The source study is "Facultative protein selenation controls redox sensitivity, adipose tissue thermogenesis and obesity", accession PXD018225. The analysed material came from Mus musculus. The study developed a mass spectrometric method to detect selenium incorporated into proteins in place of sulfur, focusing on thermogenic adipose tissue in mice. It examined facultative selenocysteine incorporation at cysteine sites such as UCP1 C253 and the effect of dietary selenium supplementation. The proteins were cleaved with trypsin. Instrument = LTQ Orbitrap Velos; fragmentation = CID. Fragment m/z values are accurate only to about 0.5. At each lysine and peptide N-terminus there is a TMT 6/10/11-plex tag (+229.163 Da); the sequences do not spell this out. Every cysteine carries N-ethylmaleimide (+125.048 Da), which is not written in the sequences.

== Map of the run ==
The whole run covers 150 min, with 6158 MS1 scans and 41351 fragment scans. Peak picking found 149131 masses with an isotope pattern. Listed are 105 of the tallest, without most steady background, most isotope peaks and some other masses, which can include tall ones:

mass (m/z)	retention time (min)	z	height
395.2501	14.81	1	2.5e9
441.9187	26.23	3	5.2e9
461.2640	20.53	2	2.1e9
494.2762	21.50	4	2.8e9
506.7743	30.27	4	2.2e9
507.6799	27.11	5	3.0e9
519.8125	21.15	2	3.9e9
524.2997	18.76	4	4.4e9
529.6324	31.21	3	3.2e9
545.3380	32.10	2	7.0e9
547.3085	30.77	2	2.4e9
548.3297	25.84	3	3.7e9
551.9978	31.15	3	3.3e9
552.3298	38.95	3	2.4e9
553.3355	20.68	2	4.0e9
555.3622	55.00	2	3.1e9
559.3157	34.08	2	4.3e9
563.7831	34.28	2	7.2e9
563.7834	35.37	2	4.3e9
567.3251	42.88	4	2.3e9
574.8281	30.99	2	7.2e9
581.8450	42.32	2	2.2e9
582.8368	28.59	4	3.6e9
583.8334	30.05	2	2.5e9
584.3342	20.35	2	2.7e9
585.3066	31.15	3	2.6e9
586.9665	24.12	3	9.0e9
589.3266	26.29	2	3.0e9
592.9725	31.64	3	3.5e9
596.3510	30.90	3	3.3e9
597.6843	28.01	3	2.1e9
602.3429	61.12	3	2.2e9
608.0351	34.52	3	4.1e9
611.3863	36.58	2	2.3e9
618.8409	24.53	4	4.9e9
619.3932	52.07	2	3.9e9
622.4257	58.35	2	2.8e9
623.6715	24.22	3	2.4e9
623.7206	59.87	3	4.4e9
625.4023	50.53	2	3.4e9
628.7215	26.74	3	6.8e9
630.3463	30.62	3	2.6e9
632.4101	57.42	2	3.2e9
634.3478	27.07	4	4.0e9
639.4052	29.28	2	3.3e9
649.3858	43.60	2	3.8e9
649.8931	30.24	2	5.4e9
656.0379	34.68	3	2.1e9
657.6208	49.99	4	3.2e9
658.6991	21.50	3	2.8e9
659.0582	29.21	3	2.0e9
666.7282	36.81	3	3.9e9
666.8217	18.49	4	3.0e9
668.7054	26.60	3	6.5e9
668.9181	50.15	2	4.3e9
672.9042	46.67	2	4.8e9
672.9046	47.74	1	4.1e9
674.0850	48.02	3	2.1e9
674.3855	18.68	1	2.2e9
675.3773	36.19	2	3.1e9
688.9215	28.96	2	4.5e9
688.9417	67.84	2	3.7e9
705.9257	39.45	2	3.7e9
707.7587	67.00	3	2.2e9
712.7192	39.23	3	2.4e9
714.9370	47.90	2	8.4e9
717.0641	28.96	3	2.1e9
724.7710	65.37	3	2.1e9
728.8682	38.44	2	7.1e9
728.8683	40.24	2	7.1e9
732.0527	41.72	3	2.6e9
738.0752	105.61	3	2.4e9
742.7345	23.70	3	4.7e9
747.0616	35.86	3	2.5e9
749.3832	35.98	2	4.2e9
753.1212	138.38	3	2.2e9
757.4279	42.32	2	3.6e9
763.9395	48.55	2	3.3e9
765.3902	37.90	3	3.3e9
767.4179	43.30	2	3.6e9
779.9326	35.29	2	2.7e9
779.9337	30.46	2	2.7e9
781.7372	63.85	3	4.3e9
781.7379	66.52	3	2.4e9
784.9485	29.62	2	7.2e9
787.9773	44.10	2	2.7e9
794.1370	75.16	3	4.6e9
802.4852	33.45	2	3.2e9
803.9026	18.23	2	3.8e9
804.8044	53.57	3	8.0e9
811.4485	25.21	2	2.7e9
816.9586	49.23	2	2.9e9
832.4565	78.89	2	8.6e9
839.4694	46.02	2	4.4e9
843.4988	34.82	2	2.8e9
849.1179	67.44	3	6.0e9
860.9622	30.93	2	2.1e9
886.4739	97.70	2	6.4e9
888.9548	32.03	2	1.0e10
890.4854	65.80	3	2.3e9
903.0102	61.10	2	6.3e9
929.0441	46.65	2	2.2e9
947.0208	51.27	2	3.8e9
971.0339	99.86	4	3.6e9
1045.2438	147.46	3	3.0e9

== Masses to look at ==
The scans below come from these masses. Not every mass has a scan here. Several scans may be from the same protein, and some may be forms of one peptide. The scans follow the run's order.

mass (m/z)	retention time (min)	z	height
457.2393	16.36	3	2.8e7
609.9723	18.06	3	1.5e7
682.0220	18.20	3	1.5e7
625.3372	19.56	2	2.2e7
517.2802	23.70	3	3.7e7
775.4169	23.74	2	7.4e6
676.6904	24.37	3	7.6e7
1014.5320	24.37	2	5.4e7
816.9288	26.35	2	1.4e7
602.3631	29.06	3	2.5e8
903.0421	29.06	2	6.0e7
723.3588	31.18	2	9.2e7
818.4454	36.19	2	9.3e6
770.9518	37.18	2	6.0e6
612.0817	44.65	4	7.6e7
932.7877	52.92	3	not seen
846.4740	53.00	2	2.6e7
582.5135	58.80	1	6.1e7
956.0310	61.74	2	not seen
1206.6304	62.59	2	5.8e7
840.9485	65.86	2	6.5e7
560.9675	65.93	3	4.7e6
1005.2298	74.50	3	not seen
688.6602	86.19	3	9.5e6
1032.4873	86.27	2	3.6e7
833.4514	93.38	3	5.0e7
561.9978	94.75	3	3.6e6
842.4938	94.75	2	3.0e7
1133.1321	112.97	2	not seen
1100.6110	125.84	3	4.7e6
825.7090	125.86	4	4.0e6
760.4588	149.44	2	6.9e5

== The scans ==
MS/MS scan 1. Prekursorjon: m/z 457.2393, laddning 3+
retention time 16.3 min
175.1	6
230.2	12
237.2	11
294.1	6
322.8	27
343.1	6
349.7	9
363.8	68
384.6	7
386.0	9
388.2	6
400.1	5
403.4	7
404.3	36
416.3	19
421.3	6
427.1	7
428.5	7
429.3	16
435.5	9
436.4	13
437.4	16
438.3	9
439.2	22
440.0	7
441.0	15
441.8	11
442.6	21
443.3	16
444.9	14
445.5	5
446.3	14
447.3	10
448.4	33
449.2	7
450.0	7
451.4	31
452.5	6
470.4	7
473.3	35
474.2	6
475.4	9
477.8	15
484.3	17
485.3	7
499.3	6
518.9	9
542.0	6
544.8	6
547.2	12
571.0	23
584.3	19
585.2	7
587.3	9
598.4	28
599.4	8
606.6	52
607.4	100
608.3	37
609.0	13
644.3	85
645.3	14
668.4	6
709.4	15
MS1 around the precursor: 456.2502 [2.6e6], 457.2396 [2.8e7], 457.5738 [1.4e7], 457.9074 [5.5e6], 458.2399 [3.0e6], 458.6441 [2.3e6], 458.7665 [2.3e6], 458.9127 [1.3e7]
Matches:
#1 WGPRPGSCR (0.85)
Annotation: y1 at 175.1, y5^2 at 322.8, b4^2 at 363.8, a1 at 388.2, b1 at 416.3, b6^2 at 441.0, precursor-H2O^3 at 451.4, b2 at 473.3, b2 iso1 at 474.2, b7-H2O^2 at 475.4, y8^2 at 477.8, b7^2 at 484.3, y4 at 547.2, b8^2 at 598.4, y5 at 644.3, y5 iso1 at 645.3

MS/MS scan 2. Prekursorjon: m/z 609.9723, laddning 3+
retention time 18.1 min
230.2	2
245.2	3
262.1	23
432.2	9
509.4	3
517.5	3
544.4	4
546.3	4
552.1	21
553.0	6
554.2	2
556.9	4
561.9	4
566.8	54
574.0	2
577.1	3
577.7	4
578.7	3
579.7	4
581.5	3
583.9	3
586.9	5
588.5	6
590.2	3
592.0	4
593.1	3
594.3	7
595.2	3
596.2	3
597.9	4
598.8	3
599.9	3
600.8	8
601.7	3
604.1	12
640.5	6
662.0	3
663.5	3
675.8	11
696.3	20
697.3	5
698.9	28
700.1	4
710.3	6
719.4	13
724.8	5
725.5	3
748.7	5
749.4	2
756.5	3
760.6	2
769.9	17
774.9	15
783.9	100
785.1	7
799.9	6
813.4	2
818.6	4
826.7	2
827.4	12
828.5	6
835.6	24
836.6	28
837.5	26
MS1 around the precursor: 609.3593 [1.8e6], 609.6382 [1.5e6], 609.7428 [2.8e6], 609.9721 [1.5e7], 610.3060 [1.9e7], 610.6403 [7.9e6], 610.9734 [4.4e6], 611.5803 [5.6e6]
Matches:
#1 SDCKDFASESR (0.99)
Annotation: y2 at 262.1, b2 at 432.2, b5^2 at 566.8, precursor-H2O^3 at 604.1, b7^2 at 675.8, y6 at 696.3, y6 iso1 at 697.3, y9^2 at 698.9, b8^2 at 719.4, b9-H2O^2 at 774.9, b9^2 at 783.9, b10^2 at 827.4

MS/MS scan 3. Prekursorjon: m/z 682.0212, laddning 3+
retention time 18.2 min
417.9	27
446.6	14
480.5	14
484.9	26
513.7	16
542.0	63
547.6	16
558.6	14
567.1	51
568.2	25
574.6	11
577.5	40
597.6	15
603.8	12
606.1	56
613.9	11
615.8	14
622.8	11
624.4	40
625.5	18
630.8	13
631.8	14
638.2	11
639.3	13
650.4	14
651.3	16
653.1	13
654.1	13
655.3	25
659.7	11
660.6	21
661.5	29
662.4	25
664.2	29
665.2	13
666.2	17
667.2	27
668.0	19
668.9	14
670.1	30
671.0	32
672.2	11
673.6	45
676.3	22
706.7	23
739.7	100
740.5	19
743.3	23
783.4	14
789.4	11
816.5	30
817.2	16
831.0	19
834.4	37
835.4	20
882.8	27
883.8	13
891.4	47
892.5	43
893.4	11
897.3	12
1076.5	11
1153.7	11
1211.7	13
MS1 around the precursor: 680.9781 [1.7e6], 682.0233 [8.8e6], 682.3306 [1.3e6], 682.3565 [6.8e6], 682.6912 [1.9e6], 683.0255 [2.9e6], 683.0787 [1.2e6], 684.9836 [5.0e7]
Matches:
#1 AVGTPGANAGGAGPGISAM[Oxidation]SR (0.99)
Annotation: b11^2 at 542.0, y5 at 567.1, y5 iso1 at 568.2, b12^2 at 577.5, b13^2 at 606.1, b5 at 655.3, b16^2 at 739.7, b7 at 783.4, y8 at 834.4, y8 iso1 at 835.4, y9 at 891.4, b8 at 897.3, y12 at 1076.5, b12 at 1153.7

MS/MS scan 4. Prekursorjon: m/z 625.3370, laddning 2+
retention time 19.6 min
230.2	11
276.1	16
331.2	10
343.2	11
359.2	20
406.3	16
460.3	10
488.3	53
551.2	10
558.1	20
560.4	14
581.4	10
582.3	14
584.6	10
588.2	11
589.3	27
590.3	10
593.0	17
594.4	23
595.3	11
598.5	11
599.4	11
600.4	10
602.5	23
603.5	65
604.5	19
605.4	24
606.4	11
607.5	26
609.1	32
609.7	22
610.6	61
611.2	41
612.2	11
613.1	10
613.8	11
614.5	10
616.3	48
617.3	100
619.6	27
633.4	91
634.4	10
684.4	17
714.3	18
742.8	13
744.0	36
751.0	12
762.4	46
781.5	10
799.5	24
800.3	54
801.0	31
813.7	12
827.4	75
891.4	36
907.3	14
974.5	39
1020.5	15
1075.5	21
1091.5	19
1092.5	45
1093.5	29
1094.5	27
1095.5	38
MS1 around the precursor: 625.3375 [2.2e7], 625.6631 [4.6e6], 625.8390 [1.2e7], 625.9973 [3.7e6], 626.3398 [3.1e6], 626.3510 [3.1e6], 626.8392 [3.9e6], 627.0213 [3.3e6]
Matches:
#1 EEEPIFTR (0.99)
Annotation: y2 at 276.1, a1 at 331.2, b1 at 359.2, a2 at 460.3, b2 at 488.3, a3 at 589.3, precursor-H2O^2 at 616.3, b3 at 617.3, y5 at 633.4, y5 iso1 at 634.4, b4 at 714.3, y6 at 762.4, b5 at 827.4, y7 at 891.4, b6 at 974.5, b7 at 1075.5

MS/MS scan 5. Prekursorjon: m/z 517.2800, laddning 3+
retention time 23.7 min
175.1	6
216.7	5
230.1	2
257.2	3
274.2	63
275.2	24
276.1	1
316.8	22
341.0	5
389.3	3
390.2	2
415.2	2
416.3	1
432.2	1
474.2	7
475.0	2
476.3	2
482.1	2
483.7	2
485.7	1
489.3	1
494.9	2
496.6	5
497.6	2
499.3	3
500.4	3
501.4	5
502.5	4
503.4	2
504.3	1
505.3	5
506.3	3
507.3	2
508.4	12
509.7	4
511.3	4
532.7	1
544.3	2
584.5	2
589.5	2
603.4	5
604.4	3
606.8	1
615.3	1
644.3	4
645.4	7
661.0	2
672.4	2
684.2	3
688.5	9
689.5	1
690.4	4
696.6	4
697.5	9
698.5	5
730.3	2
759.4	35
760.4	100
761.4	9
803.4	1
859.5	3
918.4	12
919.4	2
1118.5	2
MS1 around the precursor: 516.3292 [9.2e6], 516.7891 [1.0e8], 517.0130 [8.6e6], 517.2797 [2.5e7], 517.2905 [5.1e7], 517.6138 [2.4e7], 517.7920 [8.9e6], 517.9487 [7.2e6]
Matches:
#1 LMESLDAETRR (0.99)
Annotation: y1 at 175.1, y3^2 at 216.7, y5^2 or y8^3 at 316.8, y3-NH3 at 415.2, b3 at 603.4, b10^2 at 688.5, b4 at 690.4, y6-NH3 at 730.3, b5 at 803.4, b6 at 918.4, b6 iso1 at 919.4

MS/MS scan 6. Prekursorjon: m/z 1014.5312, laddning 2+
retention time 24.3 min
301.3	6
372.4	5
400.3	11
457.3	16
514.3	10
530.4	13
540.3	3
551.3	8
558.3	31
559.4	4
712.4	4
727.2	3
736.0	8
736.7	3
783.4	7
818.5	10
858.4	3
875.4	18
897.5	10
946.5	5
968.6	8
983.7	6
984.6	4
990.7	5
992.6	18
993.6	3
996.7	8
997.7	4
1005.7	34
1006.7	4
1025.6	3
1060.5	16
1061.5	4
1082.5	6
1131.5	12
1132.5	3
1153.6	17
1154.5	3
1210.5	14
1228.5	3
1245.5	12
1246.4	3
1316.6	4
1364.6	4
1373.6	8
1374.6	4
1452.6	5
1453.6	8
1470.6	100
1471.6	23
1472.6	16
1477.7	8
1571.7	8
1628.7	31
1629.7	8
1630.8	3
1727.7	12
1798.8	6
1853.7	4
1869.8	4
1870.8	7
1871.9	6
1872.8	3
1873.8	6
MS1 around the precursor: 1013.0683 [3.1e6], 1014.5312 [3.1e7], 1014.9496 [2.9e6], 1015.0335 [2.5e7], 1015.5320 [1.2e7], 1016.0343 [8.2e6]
Relative to scan 3, the neutral mass is about 15.99 Da lighter. The peaks in common include that scan's b7, b8 and b12. Moved by the same mass: scan 3's y5 to 551.3, y8 to 818.5, y9 to 875.4, y12 to 1060.5.
Matches:
#1 AVGTPGANAGGAGPGISAMSR (0.99)
Annotation: b1 at 301.3, b2 at 400.3, b3 at 457.3, a4 or y12^2 at 530.4, b4-H2O at 540.3, y5 at 551.3, b4 at 558.3, b4 iso1 at 559.4, b6 at 712.4, y17^2 at 736.0, b7 at 783.4, y8 at 818.5, y9-NH3 at 858.4, y9 at 875.4, b8 at 897.5, y10 at 946.5, b9 at 968.6, precursor-H2O^2 at 1005.7, b10 at 1025.6, y12 at 1060.5, y12 iso1 at 1061.5, b11 at 1082.5, y13 at 1131.5, y13 iso1 at 1132.5, b12 at 1153.6, b12 iso1 at 1154.5, b13 at 1210.5, y14-NH3 at 1228.5, y14 at 1245.5, y14 iso1 at 1246.4, y15 at 1316.6, b15 at 1364.6, y16 at 1373.6, y16 iso1 at 1374.6, y17-H2O at 1452.6, y17-NH3 at 1453.6, y17 at 1470.6, y17 iso1 at 1471.6, b16 at 1477.7, y18 at 1571.7, y19 at 1628.7, y19 iso1 at 1629.7, y20 at 1727.7

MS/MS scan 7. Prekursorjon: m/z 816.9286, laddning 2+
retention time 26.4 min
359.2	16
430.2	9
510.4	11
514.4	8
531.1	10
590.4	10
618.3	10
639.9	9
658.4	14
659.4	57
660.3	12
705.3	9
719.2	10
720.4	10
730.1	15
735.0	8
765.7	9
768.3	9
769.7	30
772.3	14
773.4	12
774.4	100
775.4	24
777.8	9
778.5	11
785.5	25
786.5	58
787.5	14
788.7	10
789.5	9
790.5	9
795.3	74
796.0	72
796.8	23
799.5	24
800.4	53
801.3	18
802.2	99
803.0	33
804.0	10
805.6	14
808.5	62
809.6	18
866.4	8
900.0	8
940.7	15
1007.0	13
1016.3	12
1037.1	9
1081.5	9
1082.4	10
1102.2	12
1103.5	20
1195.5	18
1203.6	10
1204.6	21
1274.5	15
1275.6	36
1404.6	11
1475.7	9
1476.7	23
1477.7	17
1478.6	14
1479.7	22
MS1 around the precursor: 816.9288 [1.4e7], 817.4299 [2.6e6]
Matches:
#1 EATSTFTNITYR (0.90)
Annotation: b1 at 359.2, b2 at 430.2, b3 at 531.1, a4 at 590.4, b4 at 618.3, b5 at 719.2, b6 at 866.4, b8 at 1081.5, y10 at 1203.6, y11 at 1274.5

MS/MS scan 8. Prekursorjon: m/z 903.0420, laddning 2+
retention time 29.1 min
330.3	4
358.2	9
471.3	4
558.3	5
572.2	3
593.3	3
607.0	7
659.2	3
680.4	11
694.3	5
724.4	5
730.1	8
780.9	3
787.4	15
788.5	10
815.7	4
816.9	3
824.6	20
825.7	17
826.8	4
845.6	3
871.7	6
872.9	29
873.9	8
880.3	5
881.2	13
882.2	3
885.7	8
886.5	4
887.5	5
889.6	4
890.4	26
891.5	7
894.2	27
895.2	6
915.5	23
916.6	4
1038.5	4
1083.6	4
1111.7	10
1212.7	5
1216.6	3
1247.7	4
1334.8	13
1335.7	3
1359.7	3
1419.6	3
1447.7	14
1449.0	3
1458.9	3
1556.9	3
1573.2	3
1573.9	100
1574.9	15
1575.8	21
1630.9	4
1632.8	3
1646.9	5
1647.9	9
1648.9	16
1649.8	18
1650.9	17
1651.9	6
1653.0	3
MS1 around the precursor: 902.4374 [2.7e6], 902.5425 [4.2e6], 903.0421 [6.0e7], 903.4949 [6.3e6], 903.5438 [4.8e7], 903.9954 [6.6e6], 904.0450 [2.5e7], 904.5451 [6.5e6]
Matches:
#1 QLSKPVTFVDGR (0.99)
Annotation: b1 at 358.2, b2 at 471.3, b3 at 558.3, y5 at 593.3, b8^2 at 680.4, y6 at 694.3, y11^2 at 724.4, b9^2 at 730.1, b10^2 at 787.4, a4 at 887.5, y8 at 890.4, y8 iso1 at 891.5, precursor-H2O^2 at 894.2, b4 at 915.5, b4 iso1 at 916.6, a6 at 1083.6, b6 at 1111.7, b7 at 1212.7, y9 at 1247.7, y10 at 1334.8, y10 iso1 at 1335.7, b8 at 1359.7, y11 at 1447.7, b9 at 1458.9, b10-NH3 at 1556.9, b10 at 1573.9, b10 iso1 at 1574.9, b11 at 1630.9

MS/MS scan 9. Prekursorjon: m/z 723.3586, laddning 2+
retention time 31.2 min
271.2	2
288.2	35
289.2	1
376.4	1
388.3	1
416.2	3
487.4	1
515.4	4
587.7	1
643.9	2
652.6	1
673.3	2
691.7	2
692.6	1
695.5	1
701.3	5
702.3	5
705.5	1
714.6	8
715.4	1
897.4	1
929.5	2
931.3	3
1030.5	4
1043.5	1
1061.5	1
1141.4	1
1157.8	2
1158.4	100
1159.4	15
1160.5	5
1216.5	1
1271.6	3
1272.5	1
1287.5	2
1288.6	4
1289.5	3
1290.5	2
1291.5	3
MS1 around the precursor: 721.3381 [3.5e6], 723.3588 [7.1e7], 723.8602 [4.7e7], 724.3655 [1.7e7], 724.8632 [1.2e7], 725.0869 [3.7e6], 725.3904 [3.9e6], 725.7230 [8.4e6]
Matches:
#1 GEVWCNDIR (0.99)
Annotation: y2-NH3 at 271.2, y2 at 288.2, b2 at 416.2, b3 at 515.4, a4 at 673.3, b4 at 701.3, b5 at 929.5, y6 at 931.3, y7 at 1030.5, b6 at 1043.5, b7 at 1158.4, b8 at 1271.6, b8 iso1 at 1272.5

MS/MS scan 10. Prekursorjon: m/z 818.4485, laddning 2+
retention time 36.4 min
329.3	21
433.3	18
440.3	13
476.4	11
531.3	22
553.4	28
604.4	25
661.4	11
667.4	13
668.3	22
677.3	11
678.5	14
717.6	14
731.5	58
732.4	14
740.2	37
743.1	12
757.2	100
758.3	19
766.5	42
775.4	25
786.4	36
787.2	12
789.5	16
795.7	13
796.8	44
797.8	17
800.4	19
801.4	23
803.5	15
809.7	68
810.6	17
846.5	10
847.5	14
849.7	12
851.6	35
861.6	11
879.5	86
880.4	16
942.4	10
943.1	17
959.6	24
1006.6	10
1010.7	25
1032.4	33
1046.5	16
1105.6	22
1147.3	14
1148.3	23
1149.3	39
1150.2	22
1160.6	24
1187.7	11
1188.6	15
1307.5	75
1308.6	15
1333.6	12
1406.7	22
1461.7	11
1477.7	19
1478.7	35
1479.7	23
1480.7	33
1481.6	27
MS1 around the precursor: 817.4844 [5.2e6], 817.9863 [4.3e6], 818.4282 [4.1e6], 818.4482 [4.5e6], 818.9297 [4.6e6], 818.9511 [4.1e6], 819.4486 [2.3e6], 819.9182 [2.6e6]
Matches:
#1 VFQGQGLSTWQR (0.99)
Annotation: b1 at 329.3, b2 at 476.4, b3 at 604.4, b4 at 661.4, y5 at 677.3, b5 at 789.5, precursor-H2O^2 at 809.7, b6 at 846.5, y7 at 847.5, b7 at 959.6, y9 at 1032.4, b8 at 1046.5, y10 at 1160.6, y11 at 1307.5, y11 iso1 at 1308.6, b10 at 1333.6, b11 at 1461.7

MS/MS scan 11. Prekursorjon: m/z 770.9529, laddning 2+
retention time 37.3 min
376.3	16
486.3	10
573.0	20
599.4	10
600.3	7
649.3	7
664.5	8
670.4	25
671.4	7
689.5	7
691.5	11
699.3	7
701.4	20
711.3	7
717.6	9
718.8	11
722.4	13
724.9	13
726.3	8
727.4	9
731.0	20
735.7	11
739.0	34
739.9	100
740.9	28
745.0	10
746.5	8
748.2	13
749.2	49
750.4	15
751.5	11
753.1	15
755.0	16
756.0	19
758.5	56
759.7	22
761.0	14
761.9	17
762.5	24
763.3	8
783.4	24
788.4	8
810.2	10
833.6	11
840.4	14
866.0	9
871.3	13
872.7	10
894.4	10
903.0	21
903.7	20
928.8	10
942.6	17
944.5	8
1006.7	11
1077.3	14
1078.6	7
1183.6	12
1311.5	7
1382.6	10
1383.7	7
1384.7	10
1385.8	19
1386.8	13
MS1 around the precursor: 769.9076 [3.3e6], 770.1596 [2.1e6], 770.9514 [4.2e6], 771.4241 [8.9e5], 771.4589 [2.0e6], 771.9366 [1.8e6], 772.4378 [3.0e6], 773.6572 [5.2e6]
Matches:
#1 QQLAIGPCK (0.99)
Annotation: y1 at 376.3, b2 at 486.3, b3 at 599.4, b4 at 670.4, b4 iso1 at 671.4, y3 at 701.4, y4 at 758.5, precursor-H2O^2 at 761.9, b5 at 783.4, b6 at 840.4, y6 at 942.6, y8 at 1183.6

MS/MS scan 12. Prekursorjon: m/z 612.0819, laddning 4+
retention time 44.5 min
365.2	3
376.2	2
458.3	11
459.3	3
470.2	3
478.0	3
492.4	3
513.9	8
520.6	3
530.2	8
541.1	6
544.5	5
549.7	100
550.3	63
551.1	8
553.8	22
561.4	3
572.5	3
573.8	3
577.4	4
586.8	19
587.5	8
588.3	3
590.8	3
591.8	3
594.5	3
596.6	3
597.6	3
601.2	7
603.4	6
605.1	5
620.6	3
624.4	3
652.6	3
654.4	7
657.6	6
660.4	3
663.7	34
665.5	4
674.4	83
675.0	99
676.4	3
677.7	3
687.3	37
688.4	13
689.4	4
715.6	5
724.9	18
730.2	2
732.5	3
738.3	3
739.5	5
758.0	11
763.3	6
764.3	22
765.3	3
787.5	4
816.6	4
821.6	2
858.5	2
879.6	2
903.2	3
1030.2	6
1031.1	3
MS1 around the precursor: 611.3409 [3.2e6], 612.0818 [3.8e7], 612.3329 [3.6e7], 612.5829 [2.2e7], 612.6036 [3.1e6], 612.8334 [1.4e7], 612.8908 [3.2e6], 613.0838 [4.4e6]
Matches: no peptide assigned

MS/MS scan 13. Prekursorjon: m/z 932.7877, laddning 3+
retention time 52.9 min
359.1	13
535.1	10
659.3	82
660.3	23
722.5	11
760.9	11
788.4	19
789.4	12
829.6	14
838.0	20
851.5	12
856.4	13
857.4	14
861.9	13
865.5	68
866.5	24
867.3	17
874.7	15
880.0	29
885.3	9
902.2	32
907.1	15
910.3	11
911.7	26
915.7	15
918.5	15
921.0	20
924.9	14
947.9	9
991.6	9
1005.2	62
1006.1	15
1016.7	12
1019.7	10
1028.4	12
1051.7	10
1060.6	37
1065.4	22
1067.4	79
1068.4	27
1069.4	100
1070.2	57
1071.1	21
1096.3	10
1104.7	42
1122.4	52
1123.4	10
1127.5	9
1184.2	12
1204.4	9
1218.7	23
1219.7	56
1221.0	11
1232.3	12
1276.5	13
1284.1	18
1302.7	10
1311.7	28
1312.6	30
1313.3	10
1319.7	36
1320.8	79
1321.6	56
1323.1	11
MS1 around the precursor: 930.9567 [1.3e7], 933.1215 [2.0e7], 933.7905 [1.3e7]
Matches:
#1 EANDENYGPGPSLRPPNVACWR (0.99)
Annotation: b1 at 359.1, b4 at 659.3, y12^2 at 760.9, b5 at 788.4, y14^2 at 838.0, b14-H2O^2 or y6-NH3 at 856.4, b14^2 at 865.5, b6-NH3 at 885.3, y16^2 at 947.9, y17^2 at 1005.2, b17^2 at 1019.7, b7 at 1065.4, y8 at 1067.4, y8 iso1 at 1068.4, y18^2 at 1069.4, b19^2 at 1104.7, b8 at 1122.4, b8 iso1 at 1123.4, y19^2 at 1127.5, y20^2 at 1184.2, b20^2 at 1218.7, y21^2 at 1219.7, b10 at 1276.5, b21-H2O^2 at 1302.7, b21^2 at 1311.7

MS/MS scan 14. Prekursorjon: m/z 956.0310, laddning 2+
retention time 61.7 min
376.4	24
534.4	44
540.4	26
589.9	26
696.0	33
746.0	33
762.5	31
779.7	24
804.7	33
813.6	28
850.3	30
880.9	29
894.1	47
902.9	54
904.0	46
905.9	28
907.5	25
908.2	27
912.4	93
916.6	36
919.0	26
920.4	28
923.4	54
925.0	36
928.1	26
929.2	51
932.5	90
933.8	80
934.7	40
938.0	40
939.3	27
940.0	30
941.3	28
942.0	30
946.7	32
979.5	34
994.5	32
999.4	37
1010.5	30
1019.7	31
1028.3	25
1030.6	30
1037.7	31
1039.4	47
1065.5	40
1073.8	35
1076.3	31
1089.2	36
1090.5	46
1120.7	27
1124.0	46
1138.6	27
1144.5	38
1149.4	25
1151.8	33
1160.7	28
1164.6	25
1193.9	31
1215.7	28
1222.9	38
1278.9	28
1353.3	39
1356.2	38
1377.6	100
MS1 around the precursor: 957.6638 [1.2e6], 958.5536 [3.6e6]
Matches:
#1 QLSEYEGILDASK (0.99)
Annotation: y1 at 376.4, y3 at 534.4, b3-H2O at 540.4, y5 at 762.5, b5 at 850.3, y7 at 932.5, precursor-H2O^2 at 946.7, b6 at 979.5, b8 at 1149.4, b10 at 1377.6

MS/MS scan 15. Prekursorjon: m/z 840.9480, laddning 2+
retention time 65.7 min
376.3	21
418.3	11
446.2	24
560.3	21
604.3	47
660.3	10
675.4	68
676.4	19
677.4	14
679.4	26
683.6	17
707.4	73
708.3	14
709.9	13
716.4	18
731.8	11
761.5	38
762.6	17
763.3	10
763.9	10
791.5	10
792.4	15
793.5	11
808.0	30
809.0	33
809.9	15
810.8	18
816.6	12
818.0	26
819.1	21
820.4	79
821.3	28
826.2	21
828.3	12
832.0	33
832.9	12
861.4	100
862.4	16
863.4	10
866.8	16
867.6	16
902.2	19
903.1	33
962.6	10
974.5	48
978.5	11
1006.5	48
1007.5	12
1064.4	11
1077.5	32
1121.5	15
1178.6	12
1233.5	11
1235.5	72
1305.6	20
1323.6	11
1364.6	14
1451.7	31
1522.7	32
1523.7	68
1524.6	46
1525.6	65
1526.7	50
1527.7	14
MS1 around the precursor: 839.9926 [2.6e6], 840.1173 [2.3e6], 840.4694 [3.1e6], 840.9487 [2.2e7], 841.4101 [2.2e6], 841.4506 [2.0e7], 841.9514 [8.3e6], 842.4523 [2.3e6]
Matches:
#1 SEGGFIWACK (0.99)
Annotation: y1 at 376.3, a2 at 418.3, b2 at 446.2, b4 at 560.3, y2 at 604.3, y3 at 675.4, y3 iso1 at 676.4, b5 at 707.4, b5 iso1 at 708.3, a6 at 792.4, b6 at 820.4, b6 iso1 at 821.3, precursor-H2O^2 at 832.0, y4 at 861.4, y4 iso1 at 862.4, y5 at 974.5, a7 at 978.5, b7 at 1006.5, b7 iso1 at 1007.5, b8 at 1077.5, y6 at 1121.5, y7 at 1178.6, y8 at 1235.5, b9 at 1305.6, y9 at 1364.6

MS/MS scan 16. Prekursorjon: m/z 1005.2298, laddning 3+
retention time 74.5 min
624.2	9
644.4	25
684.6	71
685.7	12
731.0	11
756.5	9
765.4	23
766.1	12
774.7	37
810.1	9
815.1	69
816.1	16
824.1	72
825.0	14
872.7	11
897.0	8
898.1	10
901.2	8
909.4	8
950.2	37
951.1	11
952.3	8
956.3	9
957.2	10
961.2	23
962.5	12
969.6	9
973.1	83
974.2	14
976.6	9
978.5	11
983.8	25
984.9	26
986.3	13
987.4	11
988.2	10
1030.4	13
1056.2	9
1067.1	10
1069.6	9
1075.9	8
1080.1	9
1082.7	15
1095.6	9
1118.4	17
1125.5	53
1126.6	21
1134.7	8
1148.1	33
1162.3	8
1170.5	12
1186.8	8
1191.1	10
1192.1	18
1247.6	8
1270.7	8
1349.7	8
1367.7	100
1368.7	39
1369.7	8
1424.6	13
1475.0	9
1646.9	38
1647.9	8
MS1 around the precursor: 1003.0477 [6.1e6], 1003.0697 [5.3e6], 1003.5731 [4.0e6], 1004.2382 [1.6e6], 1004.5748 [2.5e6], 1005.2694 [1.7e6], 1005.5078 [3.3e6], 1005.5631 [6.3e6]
Matches:
#1 RETIQQSSSLTSVPPTTFSLTFK (0.90)
Annotation: y3 or b9^2 at 624.2, y10^2 at 684.6, b11^2 at 731.0, b12-H2O^2 at 765.4, b12^2 at 774.7, b13-H2O^2 at 815.1, b13^2 at 824.1, b14^2 at 872.7, b16-H2O^2 or y16-H2O^2 at 962.5, b18^2 at 1095.6, b20-H2O^2 at 1186.8, y9 at 1270.7, y10-H2O at 1349.7, y10 at 1367.7, y10 iso1 at 1368.7, b13 at 1646.9, b13 iso1 at 1647.9

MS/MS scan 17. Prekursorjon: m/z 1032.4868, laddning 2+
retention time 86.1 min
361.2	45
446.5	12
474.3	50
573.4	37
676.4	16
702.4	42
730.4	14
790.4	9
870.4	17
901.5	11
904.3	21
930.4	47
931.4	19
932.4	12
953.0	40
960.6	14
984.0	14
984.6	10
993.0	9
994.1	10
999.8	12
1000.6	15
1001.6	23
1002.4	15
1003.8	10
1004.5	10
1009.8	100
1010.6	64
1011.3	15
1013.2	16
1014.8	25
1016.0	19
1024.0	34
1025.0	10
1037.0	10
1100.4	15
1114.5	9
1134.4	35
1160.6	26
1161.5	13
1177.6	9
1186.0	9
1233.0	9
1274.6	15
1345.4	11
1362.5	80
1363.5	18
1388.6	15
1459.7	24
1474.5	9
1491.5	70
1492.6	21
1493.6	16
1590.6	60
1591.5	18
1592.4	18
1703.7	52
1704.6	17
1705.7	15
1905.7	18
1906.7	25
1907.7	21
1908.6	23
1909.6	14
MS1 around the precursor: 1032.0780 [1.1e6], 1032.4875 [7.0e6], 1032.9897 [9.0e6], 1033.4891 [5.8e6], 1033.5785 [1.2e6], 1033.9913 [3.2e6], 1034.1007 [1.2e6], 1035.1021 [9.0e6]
Matches:
#1 MIVECVMNNATCTR (0.99)
Annotation: b1 at 361.2, b2 at 474.3, b3 at 573.4, y5 at 676.4, b4 at 702.4, y6 at 790.4, y7 at 904.3, b5 at 930.4, b5 iso1 at 931.4, a6 at 1001.6, y9 at 1134.4, b7 at 1160.6, b7 iso1 at 1161.5, b8 at 1274.6, y10-NH3 at 1345.4, y10 at 1362.5, y10 iso1 at 1363.5, b9 at 1388.6, b10 at 1459.7, y11-NH3 at 1474.5, y11 at 1491.5, y11 iso1 at 1492.6, y12 at 1590.6, y12 iso1 at 1591.5, y13 at 1703.7, y13 iso1 at 1704.6

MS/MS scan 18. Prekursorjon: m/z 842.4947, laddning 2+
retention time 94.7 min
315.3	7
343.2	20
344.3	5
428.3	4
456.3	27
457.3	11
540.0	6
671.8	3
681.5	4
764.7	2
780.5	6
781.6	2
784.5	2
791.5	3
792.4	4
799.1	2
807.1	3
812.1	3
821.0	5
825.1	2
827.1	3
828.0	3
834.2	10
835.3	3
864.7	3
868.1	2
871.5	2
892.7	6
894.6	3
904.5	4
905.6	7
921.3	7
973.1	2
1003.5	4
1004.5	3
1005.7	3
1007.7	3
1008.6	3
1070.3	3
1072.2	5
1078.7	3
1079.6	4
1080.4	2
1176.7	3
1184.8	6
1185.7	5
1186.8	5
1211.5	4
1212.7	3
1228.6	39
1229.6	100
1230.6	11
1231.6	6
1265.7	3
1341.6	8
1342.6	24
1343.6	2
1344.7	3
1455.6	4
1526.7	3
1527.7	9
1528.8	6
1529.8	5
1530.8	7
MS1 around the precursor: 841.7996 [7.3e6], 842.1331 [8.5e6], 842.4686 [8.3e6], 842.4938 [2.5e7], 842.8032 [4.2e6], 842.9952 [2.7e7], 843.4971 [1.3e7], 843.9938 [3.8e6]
Matches:
#1 LLPQVLNAWSTGR (0.99)
Annotation: a1 at 315.3, b1 at 343.2, a2 at 428.3, b2 at 456.3, b2 iso1 at 457.3, b4 at 681.5, b5 at 780.5, b5 iso1 at 781.6, y7 at 791.5, precursor-NH3^2 at 834.2, y8 at 904.5, y9 at 1003.5, y9 iso1 at 1004.5, b7 at 1007.7, b8 at 1078.7, y11-NH3 at 1211.5, y11-NH3 iso1 at 1212.7, y11 at 1228.6, y12 at 1341.6

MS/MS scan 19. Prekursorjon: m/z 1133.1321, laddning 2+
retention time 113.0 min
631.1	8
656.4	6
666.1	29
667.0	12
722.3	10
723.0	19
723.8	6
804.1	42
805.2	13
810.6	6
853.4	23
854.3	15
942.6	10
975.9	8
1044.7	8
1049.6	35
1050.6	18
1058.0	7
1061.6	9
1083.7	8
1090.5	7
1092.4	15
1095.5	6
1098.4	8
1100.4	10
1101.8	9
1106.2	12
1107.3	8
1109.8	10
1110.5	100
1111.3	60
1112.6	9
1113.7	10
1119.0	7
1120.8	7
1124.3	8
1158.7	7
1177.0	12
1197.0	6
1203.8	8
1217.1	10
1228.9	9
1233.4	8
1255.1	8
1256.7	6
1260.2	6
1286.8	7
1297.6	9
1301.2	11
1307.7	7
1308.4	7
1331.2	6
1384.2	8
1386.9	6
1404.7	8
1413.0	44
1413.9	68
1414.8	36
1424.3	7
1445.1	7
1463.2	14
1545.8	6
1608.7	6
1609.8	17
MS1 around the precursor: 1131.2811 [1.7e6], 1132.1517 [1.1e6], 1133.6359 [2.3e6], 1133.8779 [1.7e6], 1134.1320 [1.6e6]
Matches: unassigned

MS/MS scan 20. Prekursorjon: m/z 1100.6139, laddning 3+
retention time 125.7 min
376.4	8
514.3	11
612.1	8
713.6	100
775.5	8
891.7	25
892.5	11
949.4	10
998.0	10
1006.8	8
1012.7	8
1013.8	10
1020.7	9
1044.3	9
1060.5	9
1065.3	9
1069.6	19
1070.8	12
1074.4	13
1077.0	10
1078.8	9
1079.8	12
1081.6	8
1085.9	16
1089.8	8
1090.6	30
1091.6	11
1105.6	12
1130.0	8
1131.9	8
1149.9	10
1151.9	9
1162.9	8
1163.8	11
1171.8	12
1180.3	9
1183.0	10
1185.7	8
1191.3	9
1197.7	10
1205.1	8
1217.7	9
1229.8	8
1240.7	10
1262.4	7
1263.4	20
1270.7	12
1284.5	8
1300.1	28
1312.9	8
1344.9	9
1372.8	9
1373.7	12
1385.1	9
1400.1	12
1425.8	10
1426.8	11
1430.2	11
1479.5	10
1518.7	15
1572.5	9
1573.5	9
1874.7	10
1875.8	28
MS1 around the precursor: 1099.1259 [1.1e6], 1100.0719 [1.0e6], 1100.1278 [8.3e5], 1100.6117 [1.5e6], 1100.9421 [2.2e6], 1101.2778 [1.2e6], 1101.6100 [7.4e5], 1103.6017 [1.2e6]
Matches:
#1 LVLGYLSDPSEDLQDPVSDKFFK (0.99)
Annotation: y1 at 376.4, y4^2 at 514.3, y8^2 at 713.6, b5 at 775.5, y11^2 at 891.7, y12^2 at 949.4, y13^2 at 1013.8, b18^2 at 1079.8, b8 at 1090.6, b8 iso1 at 1091.6, y15^2 at 1105.6, y17-H2O^2 at 1197.7, y6 at 1229.8, y18^2 at 1263.4, y19^2 at 1344.9, y8 at 1425.8, y8 iso1 at 1426.8, y21^2 at 1430.2, y22^2 at 1479.5, b12 at 1518.7

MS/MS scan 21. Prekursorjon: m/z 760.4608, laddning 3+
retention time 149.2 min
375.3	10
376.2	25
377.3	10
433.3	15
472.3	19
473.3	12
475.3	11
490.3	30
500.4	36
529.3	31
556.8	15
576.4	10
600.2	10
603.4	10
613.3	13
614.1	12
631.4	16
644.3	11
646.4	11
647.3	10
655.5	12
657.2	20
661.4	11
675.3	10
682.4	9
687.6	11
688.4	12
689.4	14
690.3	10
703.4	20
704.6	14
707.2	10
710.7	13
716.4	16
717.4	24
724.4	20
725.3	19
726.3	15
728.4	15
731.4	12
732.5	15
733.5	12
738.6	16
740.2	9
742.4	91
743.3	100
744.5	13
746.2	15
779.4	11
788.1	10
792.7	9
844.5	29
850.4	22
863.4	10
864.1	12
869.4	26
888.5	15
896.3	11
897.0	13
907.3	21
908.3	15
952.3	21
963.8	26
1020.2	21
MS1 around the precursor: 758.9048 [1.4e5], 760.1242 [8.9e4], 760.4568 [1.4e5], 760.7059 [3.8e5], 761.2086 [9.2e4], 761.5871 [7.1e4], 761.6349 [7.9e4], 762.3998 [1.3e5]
Matches: no confident match

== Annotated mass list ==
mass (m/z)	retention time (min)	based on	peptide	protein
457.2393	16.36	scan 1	WGPRPGSCR	Prrc2a
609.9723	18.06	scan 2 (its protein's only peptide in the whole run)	SDCKDFASESR	Trap1 (rests on one peptide)
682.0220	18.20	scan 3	AVGTPGANAGGAGPGISAM[Oxidation]SR	Prrc2a
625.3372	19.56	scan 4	EEEPIFTR	Prrc2c
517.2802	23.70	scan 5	LMESLDAETRR	Mipep
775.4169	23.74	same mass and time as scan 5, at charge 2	LMESLDAETRR	Mipep
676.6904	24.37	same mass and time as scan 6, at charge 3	AVGTPGANAGGAGPGISAMSR	Prrc2a
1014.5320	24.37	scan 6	AVGTPGANAGGAGPGISAMSR	Prrc2a
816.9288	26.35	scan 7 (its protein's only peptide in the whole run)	EATSTFTNITYR	Itgb3 (rests on one peptide)
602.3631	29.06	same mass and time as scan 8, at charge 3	QLSKPVTFVDGR	Cyp4b1
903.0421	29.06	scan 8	QLSKPVTFVDGR	Cyp4b1
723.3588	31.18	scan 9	GEVWCNDIR	Mipep
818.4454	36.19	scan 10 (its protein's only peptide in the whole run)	VFQGQGLSTWQR	Adgre5 (rests on one peptide)
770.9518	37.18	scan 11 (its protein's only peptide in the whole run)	QQLAIGPCK	Agap3 (rests on one peptide)
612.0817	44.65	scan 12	not assigned	-
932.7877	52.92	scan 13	EANDENYGPGPSLRPPNVACWR	Prrc2c
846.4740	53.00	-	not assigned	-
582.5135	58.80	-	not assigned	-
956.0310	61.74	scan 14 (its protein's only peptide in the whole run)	QLSEYEGILDASK	Ssh1 (rests on one peptide)
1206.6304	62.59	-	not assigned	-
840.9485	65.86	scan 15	SEGGFIWACK	Idh1
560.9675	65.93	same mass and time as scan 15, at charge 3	SEGGFIWACK	Idh1
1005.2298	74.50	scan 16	RETIQQSSSLTSVPPTTFSLTFK	Prrc2c
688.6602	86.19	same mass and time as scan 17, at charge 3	MIVECVMNNATCTR	Fabp5
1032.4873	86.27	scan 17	MIVECVMNNATCTR	Fabp5
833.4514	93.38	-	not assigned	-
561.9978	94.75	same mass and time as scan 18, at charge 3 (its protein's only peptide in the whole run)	LLPQVLNAWSTGR	Pelp1 (rests on one peptide)
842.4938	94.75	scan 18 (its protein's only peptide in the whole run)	LLPQVLNAWSTGR	Pelp1 (rests on one peptide)
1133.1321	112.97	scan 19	not assigned	-
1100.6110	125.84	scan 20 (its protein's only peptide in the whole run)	LVLGYLSDPSEDLQDPVSDKFFK	Pld1 (rests on one peptide)
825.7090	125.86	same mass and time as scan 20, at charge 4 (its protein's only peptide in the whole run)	LVLGYLSDPSEDLQDPVSDKFFK	Pld1 (rests on one peptide)
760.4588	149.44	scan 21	not assigned	-

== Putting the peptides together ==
- Scans 1, 3 and 6: 2 peptides of Protein PRRC2A (Prrc2a, Q7TSC1). These scans cover residues 925-933 and 1346-1366 of its 2158 residues.
- Scans 4, 13 and 16: 3 peptides of Protein PRRC2C (Prrc2c, Q3TLH4). These scans cover residues 160-181, 600-607 and 2179-2201 of its 2846 residues.
- Scans 5 and 9: 2 peptides of Mitochondrial intermediate peptidase (Mipep, A6H611). These scans cover residues 169-179 and 408-416 of its 711 residues.